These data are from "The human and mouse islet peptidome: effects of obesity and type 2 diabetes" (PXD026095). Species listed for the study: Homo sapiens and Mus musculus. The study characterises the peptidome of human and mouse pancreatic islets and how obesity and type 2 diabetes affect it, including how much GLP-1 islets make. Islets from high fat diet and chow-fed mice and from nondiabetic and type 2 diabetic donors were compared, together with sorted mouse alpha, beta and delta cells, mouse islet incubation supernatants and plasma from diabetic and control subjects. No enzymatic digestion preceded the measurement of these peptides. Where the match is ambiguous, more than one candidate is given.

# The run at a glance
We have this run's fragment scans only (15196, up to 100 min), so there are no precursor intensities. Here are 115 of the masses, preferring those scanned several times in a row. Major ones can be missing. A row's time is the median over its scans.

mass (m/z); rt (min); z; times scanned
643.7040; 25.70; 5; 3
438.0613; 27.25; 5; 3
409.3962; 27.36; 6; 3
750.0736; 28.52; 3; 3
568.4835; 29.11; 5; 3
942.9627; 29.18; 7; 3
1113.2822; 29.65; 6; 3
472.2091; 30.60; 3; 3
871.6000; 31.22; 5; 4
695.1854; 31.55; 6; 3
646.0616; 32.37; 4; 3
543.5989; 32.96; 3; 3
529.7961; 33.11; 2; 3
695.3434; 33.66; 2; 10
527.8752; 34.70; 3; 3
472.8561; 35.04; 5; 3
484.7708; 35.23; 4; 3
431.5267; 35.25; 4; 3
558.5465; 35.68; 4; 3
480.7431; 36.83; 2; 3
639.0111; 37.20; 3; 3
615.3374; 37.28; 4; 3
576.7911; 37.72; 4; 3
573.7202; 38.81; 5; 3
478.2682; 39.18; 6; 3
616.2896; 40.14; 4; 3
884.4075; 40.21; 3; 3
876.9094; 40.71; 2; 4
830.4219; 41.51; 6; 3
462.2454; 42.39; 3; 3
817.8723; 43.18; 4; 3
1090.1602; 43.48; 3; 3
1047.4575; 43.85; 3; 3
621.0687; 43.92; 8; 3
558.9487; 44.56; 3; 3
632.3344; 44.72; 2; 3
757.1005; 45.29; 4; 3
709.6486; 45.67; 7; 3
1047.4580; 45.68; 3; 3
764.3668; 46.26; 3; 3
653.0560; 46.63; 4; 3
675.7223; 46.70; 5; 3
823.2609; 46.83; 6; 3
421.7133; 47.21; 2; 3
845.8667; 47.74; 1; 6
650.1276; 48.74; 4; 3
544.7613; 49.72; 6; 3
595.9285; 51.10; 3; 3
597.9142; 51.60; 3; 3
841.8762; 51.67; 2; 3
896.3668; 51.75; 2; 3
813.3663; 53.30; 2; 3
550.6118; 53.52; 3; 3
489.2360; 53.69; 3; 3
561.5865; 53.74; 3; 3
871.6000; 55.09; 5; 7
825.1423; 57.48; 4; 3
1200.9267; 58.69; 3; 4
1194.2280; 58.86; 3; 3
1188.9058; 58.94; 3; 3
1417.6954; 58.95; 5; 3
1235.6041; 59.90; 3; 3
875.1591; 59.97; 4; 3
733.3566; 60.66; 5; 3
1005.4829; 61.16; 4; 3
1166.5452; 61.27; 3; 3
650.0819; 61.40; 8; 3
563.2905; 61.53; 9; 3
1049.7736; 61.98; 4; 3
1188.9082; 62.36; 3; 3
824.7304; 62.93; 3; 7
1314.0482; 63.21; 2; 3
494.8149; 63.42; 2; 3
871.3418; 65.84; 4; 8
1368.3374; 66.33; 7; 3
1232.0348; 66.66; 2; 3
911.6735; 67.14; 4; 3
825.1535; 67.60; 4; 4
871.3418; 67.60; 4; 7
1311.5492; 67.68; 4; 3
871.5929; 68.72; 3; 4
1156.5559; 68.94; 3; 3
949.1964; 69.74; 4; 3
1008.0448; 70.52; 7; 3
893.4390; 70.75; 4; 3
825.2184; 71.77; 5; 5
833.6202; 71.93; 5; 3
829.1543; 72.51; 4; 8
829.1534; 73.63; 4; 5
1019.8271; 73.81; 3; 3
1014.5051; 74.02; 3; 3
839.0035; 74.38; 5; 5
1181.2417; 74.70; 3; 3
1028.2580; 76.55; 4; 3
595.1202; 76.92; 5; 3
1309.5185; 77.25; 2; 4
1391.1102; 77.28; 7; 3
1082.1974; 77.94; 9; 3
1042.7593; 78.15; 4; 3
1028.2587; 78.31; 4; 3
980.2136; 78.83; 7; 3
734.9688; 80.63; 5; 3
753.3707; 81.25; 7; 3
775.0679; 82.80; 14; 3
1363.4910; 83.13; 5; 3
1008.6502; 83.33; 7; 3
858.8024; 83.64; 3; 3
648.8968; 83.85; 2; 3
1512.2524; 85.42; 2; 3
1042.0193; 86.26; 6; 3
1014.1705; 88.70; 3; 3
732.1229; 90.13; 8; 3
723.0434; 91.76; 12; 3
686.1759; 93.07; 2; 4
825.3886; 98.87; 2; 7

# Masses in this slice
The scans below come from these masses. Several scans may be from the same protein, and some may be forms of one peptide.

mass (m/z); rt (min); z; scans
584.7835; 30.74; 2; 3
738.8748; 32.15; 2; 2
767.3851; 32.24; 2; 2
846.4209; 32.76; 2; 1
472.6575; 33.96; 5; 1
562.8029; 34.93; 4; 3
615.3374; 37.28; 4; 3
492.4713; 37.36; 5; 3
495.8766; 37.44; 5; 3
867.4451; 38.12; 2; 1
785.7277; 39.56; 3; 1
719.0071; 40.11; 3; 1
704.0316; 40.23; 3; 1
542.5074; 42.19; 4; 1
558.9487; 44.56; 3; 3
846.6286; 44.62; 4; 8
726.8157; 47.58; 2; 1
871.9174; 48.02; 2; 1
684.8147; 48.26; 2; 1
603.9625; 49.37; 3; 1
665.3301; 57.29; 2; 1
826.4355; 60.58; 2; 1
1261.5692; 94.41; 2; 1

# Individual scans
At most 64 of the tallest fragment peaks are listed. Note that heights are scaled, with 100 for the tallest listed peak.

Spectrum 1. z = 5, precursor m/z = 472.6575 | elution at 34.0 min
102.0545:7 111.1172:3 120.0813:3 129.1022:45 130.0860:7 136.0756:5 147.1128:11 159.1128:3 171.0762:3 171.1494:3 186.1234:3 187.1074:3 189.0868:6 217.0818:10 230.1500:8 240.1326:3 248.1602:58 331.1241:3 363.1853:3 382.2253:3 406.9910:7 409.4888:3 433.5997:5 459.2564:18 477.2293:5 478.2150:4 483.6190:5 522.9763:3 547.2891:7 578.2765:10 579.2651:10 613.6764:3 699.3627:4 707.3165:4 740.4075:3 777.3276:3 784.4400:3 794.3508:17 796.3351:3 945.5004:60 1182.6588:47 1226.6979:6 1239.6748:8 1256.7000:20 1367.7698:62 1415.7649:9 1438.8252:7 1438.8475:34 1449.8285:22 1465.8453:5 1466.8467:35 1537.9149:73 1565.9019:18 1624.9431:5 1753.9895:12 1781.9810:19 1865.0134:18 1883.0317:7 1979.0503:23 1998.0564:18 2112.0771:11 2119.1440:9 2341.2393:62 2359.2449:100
Proposed peptide: [-17.0265]-QKTTTRRIVDGKVVSETNDTK
Conf.: confident, 99%
Source protein: Keratin, type I cytoskeletal 18 (KRT18, P05783, Homo sapiens) (or a close relative)
Annotated peaks:
- E immonium, 102.05
- y1-H2O, 129.10
- y1-NH3, 130.09
- y1, 147.11
- VS-CO internal, 159.11
- GK internal, 186.12
- VS internal, 187.11
- SE-CO internal, 189.09
- SE internal, 217.08
- y2-H2O, 230.15
- b2, 240.13
- y2, 248.16
- TND internal, 331.12
- y3, 363.19
- y4, 477.23
- y5, 578.28
- y6, 707.32
- y7-NH3, 777.33
- y7, 794.35
- b10, 1182.66
- b11, 1239.67
- b12, 1367.77
- a13, 1438.85
- b13-NH3, 1449.83
- b13, 1466.85
- a14, 1537.91
- b14, 1565.90
- a16, 1753.99
- b16, 1781.98
- b17-H2O, 1865.01
- b17, 1883.03
- b18-H2O, 1979.05
- b19, 2112.08
- p, 2359.24

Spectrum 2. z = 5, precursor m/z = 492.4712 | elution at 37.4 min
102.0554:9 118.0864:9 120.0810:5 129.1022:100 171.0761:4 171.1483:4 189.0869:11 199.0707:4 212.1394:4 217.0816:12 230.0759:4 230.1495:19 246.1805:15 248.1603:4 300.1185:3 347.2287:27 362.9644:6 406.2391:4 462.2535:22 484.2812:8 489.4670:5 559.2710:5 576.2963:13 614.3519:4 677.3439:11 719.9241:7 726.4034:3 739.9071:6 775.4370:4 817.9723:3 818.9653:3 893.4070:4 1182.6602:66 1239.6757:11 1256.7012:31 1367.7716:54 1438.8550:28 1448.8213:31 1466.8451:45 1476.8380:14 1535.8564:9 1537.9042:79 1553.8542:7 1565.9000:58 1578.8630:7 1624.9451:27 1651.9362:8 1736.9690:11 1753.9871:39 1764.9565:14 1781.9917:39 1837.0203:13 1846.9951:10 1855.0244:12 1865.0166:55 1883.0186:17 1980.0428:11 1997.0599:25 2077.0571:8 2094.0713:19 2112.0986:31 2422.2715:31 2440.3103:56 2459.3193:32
Relative to scan 1, this peptide measures about 99.07 Da heavier. The peaks in common include that scan's b10, b11, b12, b13, b14, b16, b17 and b19. Shifted by that mass: that scan's y1 to 246.18 (y2 here), y2 to 347.23 (y3 here), y3 to 462.25 (y4 here), y4 to 576.30 (y5 here), y5 to 677.34 (y6 here).
Proposed peptide: [-17.0265]-QKTTTRRIVDGKVVSETNDTKV
Conf.: confident, 99%
Source protein: Keratin, type I cytoskeletal 18 (KRT18, P05783, Homo sapiens) (or a close relative)
Annotated peaks:
- E immonium, 102.06
- y1, 118.09
- SE-CO internal, 189.09
- SE-H2O internal, 199.07
- a2, 212.14
- SE internal, 217.08
- ND internal, 230.08
- KT internal, 230.15
- y2, 246.18
- y3, 347.23
- y4, 462.25
- y5-NH3, 559.27
- y5, 576.30
- y6, 677.34
- b15-H2O²⁺, 817.97
- y8, 893.41
- b10, 1182.66
- b11, 1239.68
- b12, 1367.77
- b13-H2O, 1448.82
- b13, 1466.85
- a14, 1537.90
- b14, 1565.90
- a16, 1753.99
- b16-NH3, 1764.96
- b16, 1781.99
- a17, 1855.02
- b17-H2O, 1865.02
- b17, 1883.02
- b18-NH3, 1980.04
- b18, 1997.06
- b19-H2O, 2094.07
- b19, 2112.10

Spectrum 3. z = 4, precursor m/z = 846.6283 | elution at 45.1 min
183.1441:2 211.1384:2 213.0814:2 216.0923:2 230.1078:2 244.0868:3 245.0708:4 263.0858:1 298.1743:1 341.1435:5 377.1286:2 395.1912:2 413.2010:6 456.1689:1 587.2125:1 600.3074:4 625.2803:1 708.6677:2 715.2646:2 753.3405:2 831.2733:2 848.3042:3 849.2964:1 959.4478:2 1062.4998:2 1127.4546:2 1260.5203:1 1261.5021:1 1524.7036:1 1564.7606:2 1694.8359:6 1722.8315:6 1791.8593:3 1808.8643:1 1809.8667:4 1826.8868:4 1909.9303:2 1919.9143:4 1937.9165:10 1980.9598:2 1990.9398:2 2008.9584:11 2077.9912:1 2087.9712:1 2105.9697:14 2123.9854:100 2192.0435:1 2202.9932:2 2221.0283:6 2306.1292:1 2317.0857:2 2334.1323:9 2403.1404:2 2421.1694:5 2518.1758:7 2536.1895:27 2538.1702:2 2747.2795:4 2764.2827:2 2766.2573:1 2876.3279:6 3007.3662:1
Proposed peptide: no reliable match

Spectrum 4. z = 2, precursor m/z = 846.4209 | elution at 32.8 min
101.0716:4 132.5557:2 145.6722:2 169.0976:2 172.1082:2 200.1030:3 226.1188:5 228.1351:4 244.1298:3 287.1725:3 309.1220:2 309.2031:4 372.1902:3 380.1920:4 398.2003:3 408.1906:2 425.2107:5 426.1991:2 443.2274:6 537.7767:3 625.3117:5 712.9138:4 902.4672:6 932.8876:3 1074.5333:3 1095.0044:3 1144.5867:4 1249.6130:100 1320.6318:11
Proposed peptide: GSVQAPSYGARPVSSAAS
Conf.: fairly confident, 90%
Source protein: Keratin, type I cytoskeletal 18 (KRT18, P05783, Homo sapiens) (or a close relative)
Annotated peaks:
- Q immonium, 101.07
- AP internal, 169.10
- QA-CO internal, 172.11
- QA internal, 200.10
- b3-H2O, 226.12
- VQ internal, 228.14
- b3, 244.13
- b4, 372.19
- b5-H2O, 425.21
- b5-NH3, 426.20
- b5, 443.23
- b11²⁺, 537.78
- y13²⁺, 625.31
- y10, 902.47
- b11, 1074.53
- y13, 1249.61
- y14, 1320.63

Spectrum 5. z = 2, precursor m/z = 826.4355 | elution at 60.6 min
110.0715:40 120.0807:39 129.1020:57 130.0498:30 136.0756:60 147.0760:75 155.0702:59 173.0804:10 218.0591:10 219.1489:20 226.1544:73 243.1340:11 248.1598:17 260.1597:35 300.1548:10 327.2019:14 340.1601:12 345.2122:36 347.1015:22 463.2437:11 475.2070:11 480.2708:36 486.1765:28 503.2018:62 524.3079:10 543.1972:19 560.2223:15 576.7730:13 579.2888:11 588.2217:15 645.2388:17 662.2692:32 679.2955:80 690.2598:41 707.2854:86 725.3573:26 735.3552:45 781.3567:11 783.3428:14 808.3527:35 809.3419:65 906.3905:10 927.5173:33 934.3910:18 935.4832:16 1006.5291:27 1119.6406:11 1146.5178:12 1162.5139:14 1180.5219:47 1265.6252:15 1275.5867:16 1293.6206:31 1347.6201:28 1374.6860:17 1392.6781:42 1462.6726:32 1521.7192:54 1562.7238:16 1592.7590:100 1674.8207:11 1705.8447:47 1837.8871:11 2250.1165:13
Proposed peptide: GGPGAGSLQPLALEGSLQ
Conf.: fairly confident, 90%
Source protein: Insulin (INS, P01308, Homo sapiens)
Annotated peaks:
- y1-NH3, 130.05
- y1, 147.08
- y2-NH3, 243.13
- y2, 260.16
- b5, 340.16
- b8-H2O, 579.29
- b9, 725.36
- y9, 927.52
- b11, 935.48
- b12, 1006.53
- b16-H2O, 1374.69

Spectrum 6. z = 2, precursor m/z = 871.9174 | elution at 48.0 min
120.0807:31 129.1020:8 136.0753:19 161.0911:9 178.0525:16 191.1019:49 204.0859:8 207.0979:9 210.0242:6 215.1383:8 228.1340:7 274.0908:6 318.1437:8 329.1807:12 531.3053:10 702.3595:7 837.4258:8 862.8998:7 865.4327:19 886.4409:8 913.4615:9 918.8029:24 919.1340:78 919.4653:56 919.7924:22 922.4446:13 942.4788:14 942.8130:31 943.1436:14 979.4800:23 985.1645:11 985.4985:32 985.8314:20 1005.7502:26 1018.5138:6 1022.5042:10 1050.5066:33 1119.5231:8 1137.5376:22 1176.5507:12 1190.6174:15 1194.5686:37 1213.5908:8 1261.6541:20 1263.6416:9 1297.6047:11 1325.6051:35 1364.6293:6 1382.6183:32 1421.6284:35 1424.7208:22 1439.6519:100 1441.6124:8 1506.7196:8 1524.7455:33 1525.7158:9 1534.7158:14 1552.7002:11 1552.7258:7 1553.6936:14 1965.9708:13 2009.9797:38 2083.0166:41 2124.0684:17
Proposed peptide: FRGGLGGGYGGASGMGGITA
Conf.: confident, 98%
Source protein: Keratin, type II cytoskeletal 8 (KRT8, P05787, Homo sapiens) (or a close relative)
Annotated peaks:
- F immonium, 120.08
- Y immonium, 136.08
- y2, 191.10
- IT internal, 215.14
- GGL internal, 228.13
- GGIT internal, 329.18
- b5, 531.31
- b8, 702.36
- p-H2O²⁺, 862.90
- b9, 865.43
- b10, 922.44
- b11, 979.48
- b12, 1050.51
- b13-H2O, 1119.52
- b13, 1137.54
- b14-H2O, 1176.55
- b14, 1194.57
- a15, 1297.60
- b15, 1325.61
- b16-H2O, 1364.63
- b16, 1382.62
- b17-H2O, 1421.63
- b17, 1439.65
- b18-H2O, 1534.72
- b18, 1552.73

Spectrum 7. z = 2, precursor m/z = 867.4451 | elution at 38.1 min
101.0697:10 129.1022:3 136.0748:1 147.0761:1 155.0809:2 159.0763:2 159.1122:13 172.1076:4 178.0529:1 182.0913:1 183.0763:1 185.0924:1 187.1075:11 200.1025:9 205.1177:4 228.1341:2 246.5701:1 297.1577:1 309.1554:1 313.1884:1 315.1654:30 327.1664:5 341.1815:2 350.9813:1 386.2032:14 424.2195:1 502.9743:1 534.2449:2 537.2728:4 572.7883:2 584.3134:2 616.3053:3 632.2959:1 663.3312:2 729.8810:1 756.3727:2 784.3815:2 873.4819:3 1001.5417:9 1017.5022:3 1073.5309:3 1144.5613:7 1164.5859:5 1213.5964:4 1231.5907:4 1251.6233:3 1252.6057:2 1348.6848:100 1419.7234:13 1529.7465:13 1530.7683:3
Proposed peptide: SVQAPSYGARPVSSAASV
Conf.: confident, 99%
Source protein: Keratin, type I cytoskeletal 18 (KRT18, P05783, Homo sapiens) (or a close relative)
Annotated peaks:
- Q immonium, 101.07
- Y immonium, 136.07
- SA internal, 159.08
- a2, 159.11
- QA-CO internal, 172.11
- PS internal, 185.09
- b2, 187.11
- QA internal, 200.10
- y2, 205.12
- VQ internal, 228.13
- b3-H2O, 297.16
- b3, 315.17
- b4, 386.20
- b15²⁺, 729.88
- b16-H2O²⁺, 756.37
- y9, 873.48
- y11, 1001.54
- b10, 1017.50
- y12, 1164.59
- y13, 1251.62
- y14, 1348.68
- y15, 1419.72
- b16, 1529.75
- y16-NH3, 1530.77

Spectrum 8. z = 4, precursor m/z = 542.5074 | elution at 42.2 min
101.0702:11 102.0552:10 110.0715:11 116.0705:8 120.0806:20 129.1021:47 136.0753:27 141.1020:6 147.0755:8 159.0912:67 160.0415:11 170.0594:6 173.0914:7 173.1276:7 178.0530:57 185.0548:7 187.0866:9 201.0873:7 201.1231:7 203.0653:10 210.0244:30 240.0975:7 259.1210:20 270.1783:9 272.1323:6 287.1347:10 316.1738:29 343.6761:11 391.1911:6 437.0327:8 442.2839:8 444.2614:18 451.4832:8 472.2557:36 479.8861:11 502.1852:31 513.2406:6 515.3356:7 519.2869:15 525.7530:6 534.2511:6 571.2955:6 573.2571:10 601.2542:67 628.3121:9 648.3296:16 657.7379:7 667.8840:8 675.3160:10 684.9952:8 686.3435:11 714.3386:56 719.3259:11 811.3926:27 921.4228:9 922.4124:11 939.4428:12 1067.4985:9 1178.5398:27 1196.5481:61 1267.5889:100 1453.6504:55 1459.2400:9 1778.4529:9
Proposed peptide: DDDRVIWAEQQYEKERS
Conf.: confident, 99%
Source protein: Neuroendocrine convertase 1 (PCSK1, P29120, Homo sapiens)
Annotated peaks:
- Q immonium, 101.07
- E immonium, 102.06
- Y immonium, 136.08
- W immonium, 159.09
- AE-CO internal, 173.09
- AE internal, 201.09
- a2, 203.07
- DR internal, 272.13
- y3, 391.19
- b4, 502.19
- y4, 519.29
- y8-NH3²⁺, 525.75
- y8²⁺, 534.25
- a5, 573.26
- b5, 601.25
- y5, 648.33
- a6, 686.34
- b6, 714.34
- y6, 811.39
- y7-H2O, 921.42
- y7-NH3, 922.41
- y7, 939.44
- y8, 1067.50
- y9-H2O, 1178.54
- y9, 1196.55
- y10, 1267.59
- y11, 1453.65

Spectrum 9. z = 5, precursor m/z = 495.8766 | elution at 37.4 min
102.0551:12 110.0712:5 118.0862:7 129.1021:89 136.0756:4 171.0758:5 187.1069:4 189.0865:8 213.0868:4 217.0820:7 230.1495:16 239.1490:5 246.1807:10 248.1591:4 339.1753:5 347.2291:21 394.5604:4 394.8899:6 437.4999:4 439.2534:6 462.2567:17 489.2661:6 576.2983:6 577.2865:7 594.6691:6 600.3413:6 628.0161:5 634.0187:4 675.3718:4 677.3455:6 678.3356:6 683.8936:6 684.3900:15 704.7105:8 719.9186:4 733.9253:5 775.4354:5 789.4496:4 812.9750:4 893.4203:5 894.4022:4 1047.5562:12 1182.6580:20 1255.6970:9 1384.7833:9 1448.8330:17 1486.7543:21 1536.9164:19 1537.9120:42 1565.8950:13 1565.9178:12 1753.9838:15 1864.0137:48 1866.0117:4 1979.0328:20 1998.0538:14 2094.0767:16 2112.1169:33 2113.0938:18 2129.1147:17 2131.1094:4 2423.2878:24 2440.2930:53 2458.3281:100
Compared with scan 2, the neutral mass is about 17.03 Da heavier. Recurring here: scan 2's y1, y2, y3, y4, y5, y6 and y8. Shifted by that mass: that scan's b12 to 1384.78, b19 to 2129.11.
Proposed peptide: QKTTTRRIVDGKVVSETNDTKV
Conf.: fairly confident, 90%
Source protein: Keratin, type I cytoskeletal 18 (KRT18, P05783, Homo sapiens) (or a close relative)
Annotated peaks:
- E immonium, 102.06
- y1, 118.09
- b2-H2O, 239.15
- y2, 246.18
- y6²⁺, 339.18
- y3, 347.23
- y4, 462.26
- y5, 576.30
- b10²⁺, 600.34
- b17³⁺, 634.02
- y6, 677.35
- b12-H2O²⁺, 683.89
- b12-NH3²⁺, 684.39
- b13-NH3²⁺, 733.93
- y8, 893.42
- b10-NH3, 1182.66
- b12, 1384.78
- b14-NH3, 1565.92
- b19-NH3, 2112.12
- b19, 2129.11

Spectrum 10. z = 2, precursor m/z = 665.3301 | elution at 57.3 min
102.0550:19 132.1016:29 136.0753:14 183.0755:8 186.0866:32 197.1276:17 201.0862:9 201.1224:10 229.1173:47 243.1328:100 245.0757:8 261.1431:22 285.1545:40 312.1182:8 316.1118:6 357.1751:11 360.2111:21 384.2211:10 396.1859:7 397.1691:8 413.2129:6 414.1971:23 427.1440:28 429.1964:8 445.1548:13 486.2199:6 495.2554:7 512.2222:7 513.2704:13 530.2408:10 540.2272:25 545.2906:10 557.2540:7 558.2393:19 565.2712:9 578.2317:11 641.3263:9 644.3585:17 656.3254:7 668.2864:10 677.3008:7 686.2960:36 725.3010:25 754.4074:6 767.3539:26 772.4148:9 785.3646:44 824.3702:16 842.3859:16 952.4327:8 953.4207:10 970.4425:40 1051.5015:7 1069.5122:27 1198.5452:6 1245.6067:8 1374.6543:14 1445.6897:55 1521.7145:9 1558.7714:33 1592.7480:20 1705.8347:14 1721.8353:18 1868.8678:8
Proposed peptide: EAEDLQVGQVEL
Conf.: confident, 99%
Source protein: Insulin (INS, P01308, Homo sapiens)
Annotated peaks:
- a1, 102.06
- y1, 132.10
- b2-H2O, 183.08
- GQ internal, 186.09
- b2, 201.09
- DL-CO internal, 201.12
- DL internal, 229.12
- y2-H2O, 243.13
- ED internal, 245.08
- y2, 261.14
- QVG internal, 285.15
- b3-H2O, 312.12
- AED internal, 316.11
- DLQ internal, 357.18
- y3, 360.21
- VGQV internal, 384.22
- QVGQ internal, 413.21
- GQVE internal, 414.20
- b4-H2O, 427.14
- AEDL internal, 429.20
- b4, 445.15
- EDLQ internal, 486.22
- a5, 530.24
- b5-H2O, 540.23
- y5, 545.29
- b5, 558.24
- y6, 644.36
- p-H2O²⁺, 656.33
- b6-H2O, 668.29
- b6, 686.30
- y7-H2O, 754.41
- b7-H2O, 767.35
- y7, 772.41
- b7, 785.36
- b8-H2O, 824.37
- b8, 842.39
- b9-H2O, 952.43
- b9-NH3, 953.42
- b9, 970.44
- b10-H2O, 1051.50
- b10, 1069.51
- b11, 1198.55

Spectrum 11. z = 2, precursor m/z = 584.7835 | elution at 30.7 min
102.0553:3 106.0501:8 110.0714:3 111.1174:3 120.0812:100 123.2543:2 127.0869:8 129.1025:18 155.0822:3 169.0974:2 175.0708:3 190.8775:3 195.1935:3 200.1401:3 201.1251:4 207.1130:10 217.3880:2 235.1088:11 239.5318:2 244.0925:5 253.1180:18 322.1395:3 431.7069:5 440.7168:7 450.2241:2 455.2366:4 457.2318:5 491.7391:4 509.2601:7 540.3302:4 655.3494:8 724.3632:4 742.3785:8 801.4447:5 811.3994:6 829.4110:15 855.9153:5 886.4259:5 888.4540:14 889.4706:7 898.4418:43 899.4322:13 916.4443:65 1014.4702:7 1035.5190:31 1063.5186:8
Proposed peptide: GPGSRISSSSFS
Conf.: confident, 99%
Source protein: Keratin, type II cytoskeletal 8 (KRT8, P05787, Homo sapiens) (or a close relative)
Annotated peaks:
- y1, 106.05
- F immonium, 120.08
- a2, 127.09
- b2, 155.08
- SS internal, 175.07
- y2-H2O, 235.11
- y2, 253.12
- y3-H2O, 322.14
- b5, 455.24
- b7, 655.35
- b8-H2O, 724.36
- b8, 742.38
- b9-H2O, 811.40
- b9, 829.41
- a10, 888.45
- b10-H2O, 898.44
- b10-NH3, 899.43
- b10, 916.44
- y10, 1014.47
- a11, 1035.52
- b11, 1063.52

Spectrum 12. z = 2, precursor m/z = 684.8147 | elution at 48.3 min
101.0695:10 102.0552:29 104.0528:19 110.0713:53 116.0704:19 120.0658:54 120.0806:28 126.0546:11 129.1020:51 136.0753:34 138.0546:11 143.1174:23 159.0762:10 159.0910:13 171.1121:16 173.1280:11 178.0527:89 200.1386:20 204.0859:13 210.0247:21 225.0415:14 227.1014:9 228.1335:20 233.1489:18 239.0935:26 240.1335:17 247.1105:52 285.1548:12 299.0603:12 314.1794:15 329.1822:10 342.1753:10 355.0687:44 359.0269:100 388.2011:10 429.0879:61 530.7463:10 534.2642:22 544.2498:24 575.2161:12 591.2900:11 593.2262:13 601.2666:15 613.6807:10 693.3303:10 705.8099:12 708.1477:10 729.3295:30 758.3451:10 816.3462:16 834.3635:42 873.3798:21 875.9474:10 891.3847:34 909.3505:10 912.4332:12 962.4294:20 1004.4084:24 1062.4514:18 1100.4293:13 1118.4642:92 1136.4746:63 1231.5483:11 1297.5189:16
Proposed peptide: GGLGGGYGGASGMGGIT
Conf.: confident, 99%
Source protein: Keratin, type II cytoskeletal 8 (KRT8, P05787, Homo sapiens) (or a close relative)
Annotated peaks:
- y1-H2O, 102.06
- M immonium, 104.05
- y1, 120.07
- Y immonium, 136.08
- a3, 200.14
- b3, 228.13
- y2, 233.15
- b4, 285.15
- a5, 314.18
- y4-H2O, 329.18
- b5, 342.18
- b7-H2O, 544.25
- b8-H2O, 601.27
- y8, 693.33
- b10-H2O, 729.33
- b11, 834.36
- b12-H2O, 873.38
- b12, 891.38
- b13-H2O, 1004.41
- b15-H2O, 1118.46
- b15, 1136.47
- b16-H2O, 1231.55

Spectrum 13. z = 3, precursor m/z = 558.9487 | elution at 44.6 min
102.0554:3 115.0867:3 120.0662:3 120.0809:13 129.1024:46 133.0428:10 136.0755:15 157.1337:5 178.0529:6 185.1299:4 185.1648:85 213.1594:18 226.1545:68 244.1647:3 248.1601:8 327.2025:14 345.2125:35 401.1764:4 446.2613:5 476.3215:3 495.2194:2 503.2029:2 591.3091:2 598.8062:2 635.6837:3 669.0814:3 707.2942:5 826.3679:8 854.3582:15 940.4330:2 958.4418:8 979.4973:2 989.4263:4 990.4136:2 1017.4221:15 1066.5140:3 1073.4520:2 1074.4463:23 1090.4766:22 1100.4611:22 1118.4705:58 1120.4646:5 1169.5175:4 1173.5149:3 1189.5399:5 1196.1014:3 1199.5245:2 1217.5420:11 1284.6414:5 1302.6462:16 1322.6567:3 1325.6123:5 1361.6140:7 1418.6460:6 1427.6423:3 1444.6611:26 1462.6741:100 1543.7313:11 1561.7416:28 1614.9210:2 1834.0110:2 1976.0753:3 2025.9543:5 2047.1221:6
Proposed peptide: LVC[+57.0215]GERGFFYTPKT
Conf.: confident, 99%
Source protein: Insulin (INS, P01308, Homo sapiens) (or a close relative)
Annotated peaks:
- y1-H2O, 102.06
- y1, 120.07
- F immonium, 120.08
- C(cam) immonium, 133.04
- Y immonium, 136.08
- a2, 185.16
- b2, 213.16
- PK internal, 226.15
- y2, 248.16
- y3-H2O, 327.20
- y3, 345.21
- y4, 446.26
- C[+57.0215]GER internal, 503.20
- y5-H2O, 591.31
- b9, 1066.51
- y11-H2O, 1284.64
- y11, 1302.65
- y12-H2O, 1444.66
- y12, 1462.67
- y13-H2O, 1543.73
- y13, 1561.74

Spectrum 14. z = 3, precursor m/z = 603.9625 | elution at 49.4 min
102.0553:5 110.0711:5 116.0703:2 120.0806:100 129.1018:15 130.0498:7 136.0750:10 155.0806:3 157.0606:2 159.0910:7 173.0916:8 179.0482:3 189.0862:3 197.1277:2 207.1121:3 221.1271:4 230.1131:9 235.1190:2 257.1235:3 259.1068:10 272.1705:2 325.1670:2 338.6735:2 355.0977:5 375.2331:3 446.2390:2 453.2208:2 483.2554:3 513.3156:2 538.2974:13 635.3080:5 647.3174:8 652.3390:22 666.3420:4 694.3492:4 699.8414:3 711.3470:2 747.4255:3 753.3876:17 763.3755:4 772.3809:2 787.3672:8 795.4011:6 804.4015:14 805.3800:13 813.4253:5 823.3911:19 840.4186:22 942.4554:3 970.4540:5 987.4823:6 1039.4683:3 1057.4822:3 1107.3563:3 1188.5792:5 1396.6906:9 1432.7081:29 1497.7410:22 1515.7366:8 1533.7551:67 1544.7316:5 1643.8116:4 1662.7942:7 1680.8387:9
Proposed peptide: [+42.0106]-SFTTRSTFSTNYRSL
Conf.: confident, 99%
Source protein: Keratin, type I cytoskeletal 18 (KRT18, P05783, Homo sapiens) (or a close relative)
Annotated peaks:
- a1, 102.06
- F immonium, 120.08
- b1, 130.05
- Y immonium, 136.08
- ST internal, 189.09
- b2-H2O, 259.11
- y3, 375.23
- y4, 538.30
- b5, 635.31
- y5, 652.34
- y11²⁺, 666.34
- y6, 753.39
- b13-H2O²⁺, 787.37
- a7, 795.40
- b7-H2O, 805.38
- b7, 823.39
- y7, 840.42
- b8, 970.45
- y8, 987.48
- b9-H2O, 1039.47
- b9, 1057.48
- y12, 1432.71
- y13-H2O, 1515.74
- y13, 1533.76
- y14-H2O, 1662.79
- y14, 1680.84

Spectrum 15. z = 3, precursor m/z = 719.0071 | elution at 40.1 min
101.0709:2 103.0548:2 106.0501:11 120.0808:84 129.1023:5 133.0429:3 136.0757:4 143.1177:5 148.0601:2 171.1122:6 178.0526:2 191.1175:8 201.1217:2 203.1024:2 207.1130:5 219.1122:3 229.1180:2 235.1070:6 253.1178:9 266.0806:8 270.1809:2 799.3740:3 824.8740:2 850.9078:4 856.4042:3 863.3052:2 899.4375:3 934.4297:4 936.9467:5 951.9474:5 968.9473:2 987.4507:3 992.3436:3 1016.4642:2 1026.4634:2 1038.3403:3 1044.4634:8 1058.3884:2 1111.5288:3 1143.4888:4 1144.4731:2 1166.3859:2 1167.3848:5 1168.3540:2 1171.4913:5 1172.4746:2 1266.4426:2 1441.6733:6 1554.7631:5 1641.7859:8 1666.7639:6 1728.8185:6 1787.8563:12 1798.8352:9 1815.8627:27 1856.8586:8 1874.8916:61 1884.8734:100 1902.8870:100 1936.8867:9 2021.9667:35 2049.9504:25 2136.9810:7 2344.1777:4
Compared with scan 11, the neutral mass is about 986.45 Da heavier. Recurring here: scan 11's y1 and y2. Moved by the same mass: scan 11's b5 to 1441.67 (b14 here), b7 to 1641.79 (b16 here), b8 to 1728.82 (b17 here), b9 to 1815.86 (b18 here), b10 to 1902.89 (b19 here).
Proposed peptide: AFSSRSYTSGPGSRISSSSFS
Conf.: confident, 99%
Source protein: Keratin, type II cytoskeletal 8 (KRT8, P05787, Homo sapiens) (or a close relative)
Annotated peaks:
- y1, 106.05
- F immonium, 120.08
- Y immonium, 136.08
- a2, 191.12
- IS internal, 201.12
- b2, 219.11
- y2-H2O, 235.11
- y2, 253.12
- b7, 799.37
- b17-NH3²⁺, 856.40
- b18-H2O²⁺, 899.44
- b19²⁺, 951.95
- y19²⁺, 968.95
- b9, 987.45
- b20-H2O²⁺, 1016.46
- b10-H2O, 1026.46
- b10, 1044.46
- y11, 1111.53
- b14, 1441.67
- b15, 1554.76
- b16, 1641.79
- b17, 1728.82
- a18, 1787.86
- b18-NH3, 1798.84
- b18, 1815.86
- a19, 1874.89
- b19-H2O, 1884.87
- b19, 1902.89
- y19, 1936.89
- a20, 2021.97
- b20, 2049.95

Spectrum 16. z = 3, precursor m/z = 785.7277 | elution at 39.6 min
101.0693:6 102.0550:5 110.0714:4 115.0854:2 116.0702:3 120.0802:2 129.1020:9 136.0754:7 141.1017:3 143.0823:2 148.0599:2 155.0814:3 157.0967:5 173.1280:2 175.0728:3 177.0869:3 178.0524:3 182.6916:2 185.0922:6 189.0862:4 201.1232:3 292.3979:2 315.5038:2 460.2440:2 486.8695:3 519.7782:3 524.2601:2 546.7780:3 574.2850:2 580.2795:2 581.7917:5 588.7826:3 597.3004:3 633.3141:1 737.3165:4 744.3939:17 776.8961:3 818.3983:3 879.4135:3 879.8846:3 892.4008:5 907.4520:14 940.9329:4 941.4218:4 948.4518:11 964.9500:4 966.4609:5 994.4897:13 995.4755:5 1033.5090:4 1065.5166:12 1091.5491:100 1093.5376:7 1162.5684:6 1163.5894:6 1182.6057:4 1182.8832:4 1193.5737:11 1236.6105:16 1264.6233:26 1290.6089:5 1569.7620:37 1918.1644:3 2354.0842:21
Proposed peptide: STNYRSLGSVQAPSYGARPVSSA
Conf.: fairly confident, 90%
Source protein: Keratin, type I cytoskeletal 18 (KRT18, P05783, Homo sapiens) (or a close relative)
Annotated peaks:
- Q immonium, 101.07
- Y immonium, 136.08
- PS-CO internal, 157.10
- SL-CO internal, 173.13
- y2, 177.09
- PS internal, 185.09
- b2, 189.09
- SL internal, 201.12
- y5, 460.24
- b10-H2O²⁺, 524.26
- y12²⁺, 581.79
- b11-NH3²⁺, 588.78
- b11²⁺, 597.30
- y8, 744.39
- y9, 907.45
- b9-H2O, 948.45
- b9, 966.46
- y10, 994.49
- b10, 1065.52
- y11, 1091.55
- y12, 1162.57
- b11, 1193.57
- b12, 1264.62

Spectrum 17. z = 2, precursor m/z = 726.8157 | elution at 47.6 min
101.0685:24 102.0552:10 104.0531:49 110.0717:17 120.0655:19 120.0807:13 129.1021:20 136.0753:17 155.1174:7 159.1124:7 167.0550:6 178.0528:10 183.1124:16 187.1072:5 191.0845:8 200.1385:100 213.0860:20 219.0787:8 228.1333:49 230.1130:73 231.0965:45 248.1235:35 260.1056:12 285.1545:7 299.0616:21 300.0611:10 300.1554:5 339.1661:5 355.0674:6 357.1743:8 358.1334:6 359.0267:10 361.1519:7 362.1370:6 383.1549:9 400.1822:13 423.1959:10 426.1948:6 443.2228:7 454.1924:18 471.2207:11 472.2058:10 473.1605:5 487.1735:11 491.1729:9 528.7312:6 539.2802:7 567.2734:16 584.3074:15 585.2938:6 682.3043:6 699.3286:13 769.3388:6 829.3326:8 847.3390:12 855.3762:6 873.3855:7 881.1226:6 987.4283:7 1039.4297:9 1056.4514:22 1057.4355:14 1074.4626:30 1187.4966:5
Proposed peptide: NLGDALDSSNSMQT
Conf.: confident, 99%
Source protein: Keratin, type I cytoskeletal 18 (KRT18, P05783, Homo sapiens) (or a close relative)
Annotated peaks:
- y1-H2O, 102.06
- M immonium, 104.05
- y1, 120.07
- SM-CO internal, 191.08
- a2, 200.14
- SM internal, 219.08
- b2, 228.13
- y2-H2O, 230.11
- y2-NH3, 231.10
- y2, 248.12
- MQ internal, 260.11
- b3, 285.15
- DAL internal, 300.16
- LGDA internal, 357.17
- y3-H2O, 361.15
- y3-NH3, 362.14
- b4-NH3, 383.15
- b4, 400.18
- a5, 443.22
- b5-NH3, 454.19
- b5, 471.22
- b6-NH3, 567.27
- b6, 584.31
- b7-NH3, 682.30
- b7, 699.33
- b8-NH3, 769.34
- b9-H2O, 855.38
- b9, 873.39
- b10, 987.43
- b11-H2O, 1056.45
- b11-NH3, 1057.44
- b11, 1074.46
- b12-H2O, 1187.50

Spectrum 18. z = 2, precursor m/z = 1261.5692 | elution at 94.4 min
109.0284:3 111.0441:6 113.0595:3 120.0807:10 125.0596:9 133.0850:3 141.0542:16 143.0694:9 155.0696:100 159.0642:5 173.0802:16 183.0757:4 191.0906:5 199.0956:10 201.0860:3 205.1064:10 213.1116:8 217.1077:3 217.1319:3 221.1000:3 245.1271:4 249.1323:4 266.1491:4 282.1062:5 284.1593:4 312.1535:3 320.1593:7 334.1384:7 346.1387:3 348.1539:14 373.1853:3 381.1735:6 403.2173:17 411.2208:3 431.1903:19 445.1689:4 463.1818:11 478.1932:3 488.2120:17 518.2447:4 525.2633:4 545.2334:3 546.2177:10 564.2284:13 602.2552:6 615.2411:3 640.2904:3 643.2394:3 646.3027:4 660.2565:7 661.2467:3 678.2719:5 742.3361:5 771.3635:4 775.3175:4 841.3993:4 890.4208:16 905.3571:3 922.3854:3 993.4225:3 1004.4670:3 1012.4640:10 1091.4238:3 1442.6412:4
Proposed peptide: [+42.0106]-SAFDTNPFADPVDVNPFQDPSVT
Conf.: confident, 99%
Source protein: Secretory carrier-associated membrane protein 2 (SCAMP2, O15127, Homo sapiens)
Annotated peaks:
- F immonium, 120.08
- b2-H2O, 183.08
- b2, 201.09
- PSV-H2O internal, 266.15
- PSV internal, 284.16
- DPV internal, 312.15
- a3, 320.16
- AFD internal, 334.14
- b3, 348.15
- PFQ internal, 373.19
- y4, 403.22
- PVDV internal, 411.22
- PFAD internal, 431.19
- b4-H2O, 445.17
- b4, 463.18
- FDTN internal, 478.19
- PFQD internal, 488.21
- y5, 518.24
- PVDVN internal, 525.26
- b5-H2O, 546.22
- b5, 564.23
- y6, 646.30
- b6-H2O, 660.26
- b6-NH3, 661.25
- b6, 678.27
- b7, 775.32
- y8, 890.42
- b8-NH3, 905.36
- b8, 922.39
- b9, 993.42
- y9, 1004.47
- b10-NH3, 1091.42

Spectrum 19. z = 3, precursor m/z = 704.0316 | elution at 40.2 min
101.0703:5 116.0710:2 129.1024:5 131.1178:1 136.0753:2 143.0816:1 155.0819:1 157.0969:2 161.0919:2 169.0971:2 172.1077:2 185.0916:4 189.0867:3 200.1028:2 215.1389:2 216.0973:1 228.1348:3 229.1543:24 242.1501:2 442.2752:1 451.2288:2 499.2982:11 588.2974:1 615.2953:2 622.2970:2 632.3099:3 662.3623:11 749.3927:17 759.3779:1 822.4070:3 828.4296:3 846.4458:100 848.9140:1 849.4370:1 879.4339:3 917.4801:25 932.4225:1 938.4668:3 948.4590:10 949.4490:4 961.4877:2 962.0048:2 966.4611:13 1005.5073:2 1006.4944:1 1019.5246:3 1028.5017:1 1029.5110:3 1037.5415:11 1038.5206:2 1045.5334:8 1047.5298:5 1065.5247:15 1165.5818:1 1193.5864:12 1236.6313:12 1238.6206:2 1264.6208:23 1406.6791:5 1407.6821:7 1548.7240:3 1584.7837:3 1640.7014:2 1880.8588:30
Compared with scan 16, this peptide measures about 245.09 Da lighter. The peaks in common include that scan's b2, b9, b10, b11 and b12. Moved by the same mass: scan 16's y8 to 499.30 (y5 here), y9 to 662.36 (y6 here), y10 to 749.39 (y7 here), y11 to 846.45 (y8 here), y12 to 917.48 (y9 here).
Proposed peptide: STNYRSLGSVQAPSYGARPV
Conf.: fairly confident, 90%
Source protein: Keratin, type I cytoskeletal 18 (KRT18, P05783, Homo sapiens) (or a close relative)
Annotated peaks:
- Q immonium, 101.07
- Y immonium, 136.08
- PS-CO internal, 157.10
- a2, 161.09
- AP internal, 169.10
- QA-CO internal, 172.11
- PS internal, 185.09
- b2, 189.09
- QA internal, 200.10
- y2, 215.14
- TN internal, 216.10
- VQ internal, 228.13
- y4, 442.28
- y5, 499.30
- b11-H2O²⁺, 588.30
- b5, 622.30
- PSYGAR internal, 632.31
- y6, 662.36
- y7, 749.39
- b7, 822.41
- y8-H2O, 828.43
- y8, 846.45
- b8, 879.43
- y9, 917.48
- a9, 938.47
- b18²⁺, 948.46
- b9-NH3, 949.45
- y18²⁺, 961.49
- b9, 966.46
- y10-NH3, 1028.50
- y10, 1045.53
- b10-H2O, 1047.53
- b10, 1065.52
- b11, 1193.59
- a12, 1236.63
- b12, 1264.62

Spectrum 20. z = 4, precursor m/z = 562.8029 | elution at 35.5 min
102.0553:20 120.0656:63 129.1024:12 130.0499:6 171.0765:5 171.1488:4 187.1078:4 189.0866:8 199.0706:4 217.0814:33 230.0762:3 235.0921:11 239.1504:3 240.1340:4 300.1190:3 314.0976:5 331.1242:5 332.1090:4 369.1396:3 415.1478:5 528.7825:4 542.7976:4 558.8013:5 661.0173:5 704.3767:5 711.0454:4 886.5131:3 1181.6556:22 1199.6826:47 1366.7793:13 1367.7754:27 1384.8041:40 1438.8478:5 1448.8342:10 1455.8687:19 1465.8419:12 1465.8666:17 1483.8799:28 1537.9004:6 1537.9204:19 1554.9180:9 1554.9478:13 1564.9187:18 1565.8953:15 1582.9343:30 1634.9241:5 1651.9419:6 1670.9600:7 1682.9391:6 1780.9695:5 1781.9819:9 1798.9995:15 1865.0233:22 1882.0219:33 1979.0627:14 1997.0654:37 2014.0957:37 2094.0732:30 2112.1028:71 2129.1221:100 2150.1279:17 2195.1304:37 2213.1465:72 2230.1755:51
Relative to scan 9, the neutral mass is about 227.16 Da lighter. The peaks in common include that scan's b12 and b19. Shifted by that mass: that scan's y3 to 120.07 (y1 here), y4 to 235.09 (y2 here).
Proposed peptide: QKTTTRRIVDGKVVSETNDT
Conf.: fairly confident, 90%
Source protein: Keratin, type I cytoskeletal 18 (KRT18, P05783, Homo sapiens) (or a close relative)
Annotated peaks:
- y1-H2O, 102.06
- y1, 120.07
- VS internal, 187.11
- y2-H2O, 217.08
- ND internal, 230.08
- y2, 235.09
- b2-H2O, 239.15
- b2-NH3, 240.13
- y3-H2O, 331.12
- y3-NH3, 332.11
- b10, 1199.68
- b12-H2O, 1366.78
- b12-NH3, 1367.78
- b12, 1384.80
- a13, 1455.87
- b13-H2O, 1465.87
- b13, 1483.88
- a14, 1554.95
- b14-H2O, 1564.92
- b14-NH3, 1565.90
- b14, 1582.93
- b15-H2O, 1651.94
- b16-NH3, 1781.98
- b16, 1799.00
- b18-NH3, 1997.07
- b18, 2014.10
- b19-NH3, 2112.10
- b19, 2129.12

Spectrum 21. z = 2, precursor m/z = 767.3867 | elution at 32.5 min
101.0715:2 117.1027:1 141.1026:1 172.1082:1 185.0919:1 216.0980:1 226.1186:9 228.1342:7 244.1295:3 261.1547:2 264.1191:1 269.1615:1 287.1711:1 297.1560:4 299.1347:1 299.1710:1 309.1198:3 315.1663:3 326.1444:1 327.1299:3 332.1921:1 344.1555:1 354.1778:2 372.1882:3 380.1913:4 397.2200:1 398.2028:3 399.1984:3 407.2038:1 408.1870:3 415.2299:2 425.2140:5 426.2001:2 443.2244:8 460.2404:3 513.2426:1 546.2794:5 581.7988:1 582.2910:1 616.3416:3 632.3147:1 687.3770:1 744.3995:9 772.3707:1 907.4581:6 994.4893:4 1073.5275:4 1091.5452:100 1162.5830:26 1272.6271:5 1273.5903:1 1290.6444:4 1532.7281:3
Relative to scan 4, the neutral mass is about 158.07 Da lighter. The peaks in common include that scan's b3, b4 and b5. Shifted by that mass, divided by the ion's charge: scan 4's y10 to 744.40 (y8 here), y13 to 1091.55 (y11 here), y13²⁺ to 546.28 (y11²⁺ here), y14 to 1162.58 (y12 here).
Proposed peptide: GSVQAPSYGARPVSSA
Conf.: confident, 99%
Source protein: Keratin, type I cytoskeletal 18 (KRT18, P05783, Homo sapiens) (or a close relative)
Annotated peaks:
- Q immonium, 101.07
- PS internal, 185.09
- b3-H2O, 226.12
- VQ internal, 228.13
- b3, 244.13
- y3, 264.12
- QAP internal, 297.16
- VQA internal, 299.17
- SVQ internal, 315.17
- b4-H2O, 354.18
- b4, 372.19
- a5, 415.23
- b5-H2O, 425.21
- b5-NH3, 426.20
- b5, 443.22
- y5, 460.24
- y11²⁺, 546.28
- y12²⁺, 581.80
- y6, 616.34
- PSYGAR internal, 632.31
- y7, 687.38
- y8, 744.40
- y9, 907.46
- y10, 994.49
- y11-H2O, 1073.53
- y11, 1091.55
- y12, 1162.58
- y13-H2O, 1272.63
- y13, 1290.64

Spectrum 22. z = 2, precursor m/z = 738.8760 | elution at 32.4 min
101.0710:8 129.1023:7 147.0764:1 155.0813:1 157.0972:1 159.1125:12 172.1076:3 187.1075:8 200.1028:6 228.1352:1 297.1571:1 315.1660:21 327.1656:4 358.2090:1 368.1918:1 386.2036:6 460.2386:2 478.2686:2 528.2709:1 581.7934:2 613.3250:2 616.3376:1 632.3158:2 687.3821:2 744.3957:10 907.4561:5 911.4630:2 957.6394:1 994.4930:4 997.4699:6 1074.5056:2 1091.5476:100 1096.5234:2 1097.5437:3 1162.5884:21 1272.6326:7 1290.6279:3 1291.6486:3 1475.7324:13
Relative to scan 21, the neutral mass is about 57.02 Da lighter. Recurring here: scan 21's y7, y8, y9, y10, y11, y12, y12²⁺ and y13. Moved by the same mass: scan 21's b3 to 187.11 (b2 here), b4 to 315.17 (b3 here), b5 to 386.20 (b4 here).
Proposed peptide: SVQAPSYGARPVSSA
Conf.: confident, 99%
Source protein: Keratin, type I cytoskeletal 18 (KRT18, P05783, Homo sapiens) (or a close relative)
Annotated peaks:
- Q immonium, 101.07
- a2, 159.11
- QA-CO internal, 172.11
- b2, 187.11
- QA internal, 200.10
- VQ internal, 228.14
- b3-H2O, 297.16
- b3, 315.17
- a4, 358.21
- b4-H2O, 368.19
- b4, 386.20
- y5, 460.24
- y12²⁺, 581.79
- y6, 616.34
- PSYGAR internal, 632.32
- y7, 687.38
- y8, 744.40
- y9, 907.46
- y10, 994.49
- y11-NH3, 1074.51
- y11, 1091.55
- b11-NH3, 1097.54
- y12, 1162.59
- y13-H2O, 1272.63
- y13, 1290.63

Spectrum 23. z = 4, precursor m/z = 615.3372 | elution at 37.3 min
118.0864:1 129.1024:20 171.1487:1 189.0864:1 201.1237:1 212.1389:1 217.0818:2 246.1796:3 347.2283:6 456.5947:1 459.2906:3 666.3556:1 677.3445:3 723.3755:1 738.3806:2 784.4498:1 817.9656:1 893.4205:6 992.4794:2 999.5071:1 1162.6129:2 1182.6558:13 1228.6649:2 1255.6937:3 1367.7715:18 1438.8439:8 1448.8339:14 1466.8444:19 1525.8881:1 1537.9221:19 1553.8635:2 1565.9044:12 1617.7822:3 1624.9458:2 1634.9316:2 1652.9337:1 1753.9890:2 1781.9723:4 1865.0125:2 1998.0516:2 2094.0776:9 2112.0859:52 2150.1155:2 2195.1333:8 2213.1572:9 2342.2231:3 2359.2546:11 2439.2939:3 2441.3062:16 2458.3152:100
Same neutral mass as scan 2, at another charge and at about the same time. Shared peaks include that scan's b14, b16, b19, y1, y2, y3, y6 and y8.
Proposed peptide: [-17.0265]-QKTTTRRIVDGKVVSETNDTKV
Conf.: fairly confident, 90%
Source protein: Keratin, type I cytoskeletal 18 (KRT18, P05783, Homo sapiens) (or a close relative)
Annotated peaks:
- y1, 118.09
- SE-CO internal, 189.09
- a2, 212.14
- SE internal, 217.08
- y2, 246.18
- y3, 347.23
- b12³⁺, 456.59
- b18³⁺, 666.36
- y6, 677.34
- b20³⁺, 738.38
- b15-H2O²⁺, 817.97
- y8, 893.42
- y9, 992.48
- b21-NH3²⁺, 1162.61
- b10, 1182.66
- b12, 1367.77
- a13, 1438.84
- b13-H2O, 1448.83
- b13, 1466.84
- b14, 1565.90
- a15, 1624.95
- b15-H2O, 1634.93
- b15, 1652.93
- a16, 1753.99
- b16, 1781.97
- b17-H2O, 1865.01
- b19-H2O, 2094.08
- b19, 2112.09
- b20-H2O, 2195.13
- b20, 2213.16
- p, 2458.32

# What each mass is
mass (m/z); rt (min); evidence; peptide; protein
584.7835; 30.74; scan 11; GPGSRISSSSFS; KRT8 (or a close relative)
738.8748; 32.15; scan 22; SVQAPSYGARPVSSA; KRT18 (or a close relative)
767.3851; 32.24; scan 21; GSVQAPSYGARPVSSA; KRT18 (or a close relative)
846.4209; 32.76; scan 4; GSVQAPSYGARPVSSAAS; KRT18 (or a close relative)
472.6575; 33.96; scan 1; [-17.0265]-QKTTTRRIVDGKVVSETNDTK; KRT18 (or a close relative)
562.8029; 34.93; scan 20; QKTTTRRIVDGKVVSETNDT; KRT18 (or a close relative)
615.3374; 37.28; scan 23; [-17.0265]-QKTTTRRIVDGKVVSETNDTKV; KRT18 (or a close relative)
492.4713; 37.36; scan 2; [-17.0265]-QKTTTRRIVDGKVVSETNDTKV; KRT18 (or a close relative)
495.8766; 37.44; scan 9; QKTTTRRIVDGKVVSETNDTKV; KRT18 (or a close relative)
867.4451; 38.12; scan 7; SVQAPSYGARPVSSAASV; KRT18 (or a close relative)
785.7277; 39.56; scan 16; STNYRSLGSVQAPSYGARPVSSA; KRT18 (or a close relative)
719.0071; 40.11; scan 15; AFSSRSYTSGPGSRISSSSFS; KRT8 (or a close relative)
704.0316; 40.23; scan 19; STNYRSLGSVQAPSYGARPV; KRT18 (or a close relative)
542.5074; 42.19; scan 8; DDDRVIWAEQQYEKERS; PCSK1
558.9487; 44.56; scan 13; LVC[+57.0215]GERGFFYTPKT; INS (or a close relative)
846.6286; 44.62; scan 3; unassigned; -
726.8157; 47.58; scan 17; NLGDALDSSNSMQT; KRT18 (or a close relative)
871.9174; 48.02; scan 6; FRGGLGGGYGGASGMGGITA; KRT8 (or a close relative)
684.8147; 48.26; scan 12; GGLGGGYGGASGMGGIT; KRT8 (or a close relative)
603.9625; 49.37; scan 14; [+42.0106]-SFTTRSTFSTNYRSL; KRT18 (or a close relative)
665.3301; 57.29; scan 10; EAEDLQVGQVEL; INS
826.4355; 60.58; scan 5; GGPGAGSLQPLALEGSLQ; INS
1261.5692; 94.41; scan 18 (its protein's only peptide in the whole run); [+42.0106]-SAFDTNPFADPVDVNPFQDPSVT; SCAMP2 (rests on one peptide)

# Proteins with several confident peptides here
- Scans 1, 2, 4, 7, 9, 14, 16, 17, 19, 20, 21, 22 and 23: 11 peptides of Keratin, type I cytoskeletal 18 (KRT18, P05783, Homo sapiens). These scans cover residues 2-35, 391-404 and 406-427 of its 430 residues.
- Scans 5, 10 and 13: 3 peptides of Insulin (INS, P01308, Homo sapiens). These scans cover residues 41-54, 57-68 and 70-87 of its 110 residues. 1 of the peptides could also come from a close relative.
- Scans 6, 11, 12 and 15: 4 peptides of Keratin, type II cytoskeletal 8 (KRT8, P05787, Homo sapiens). These scans cover residues 19-39 and 46-65 of its 483 residues.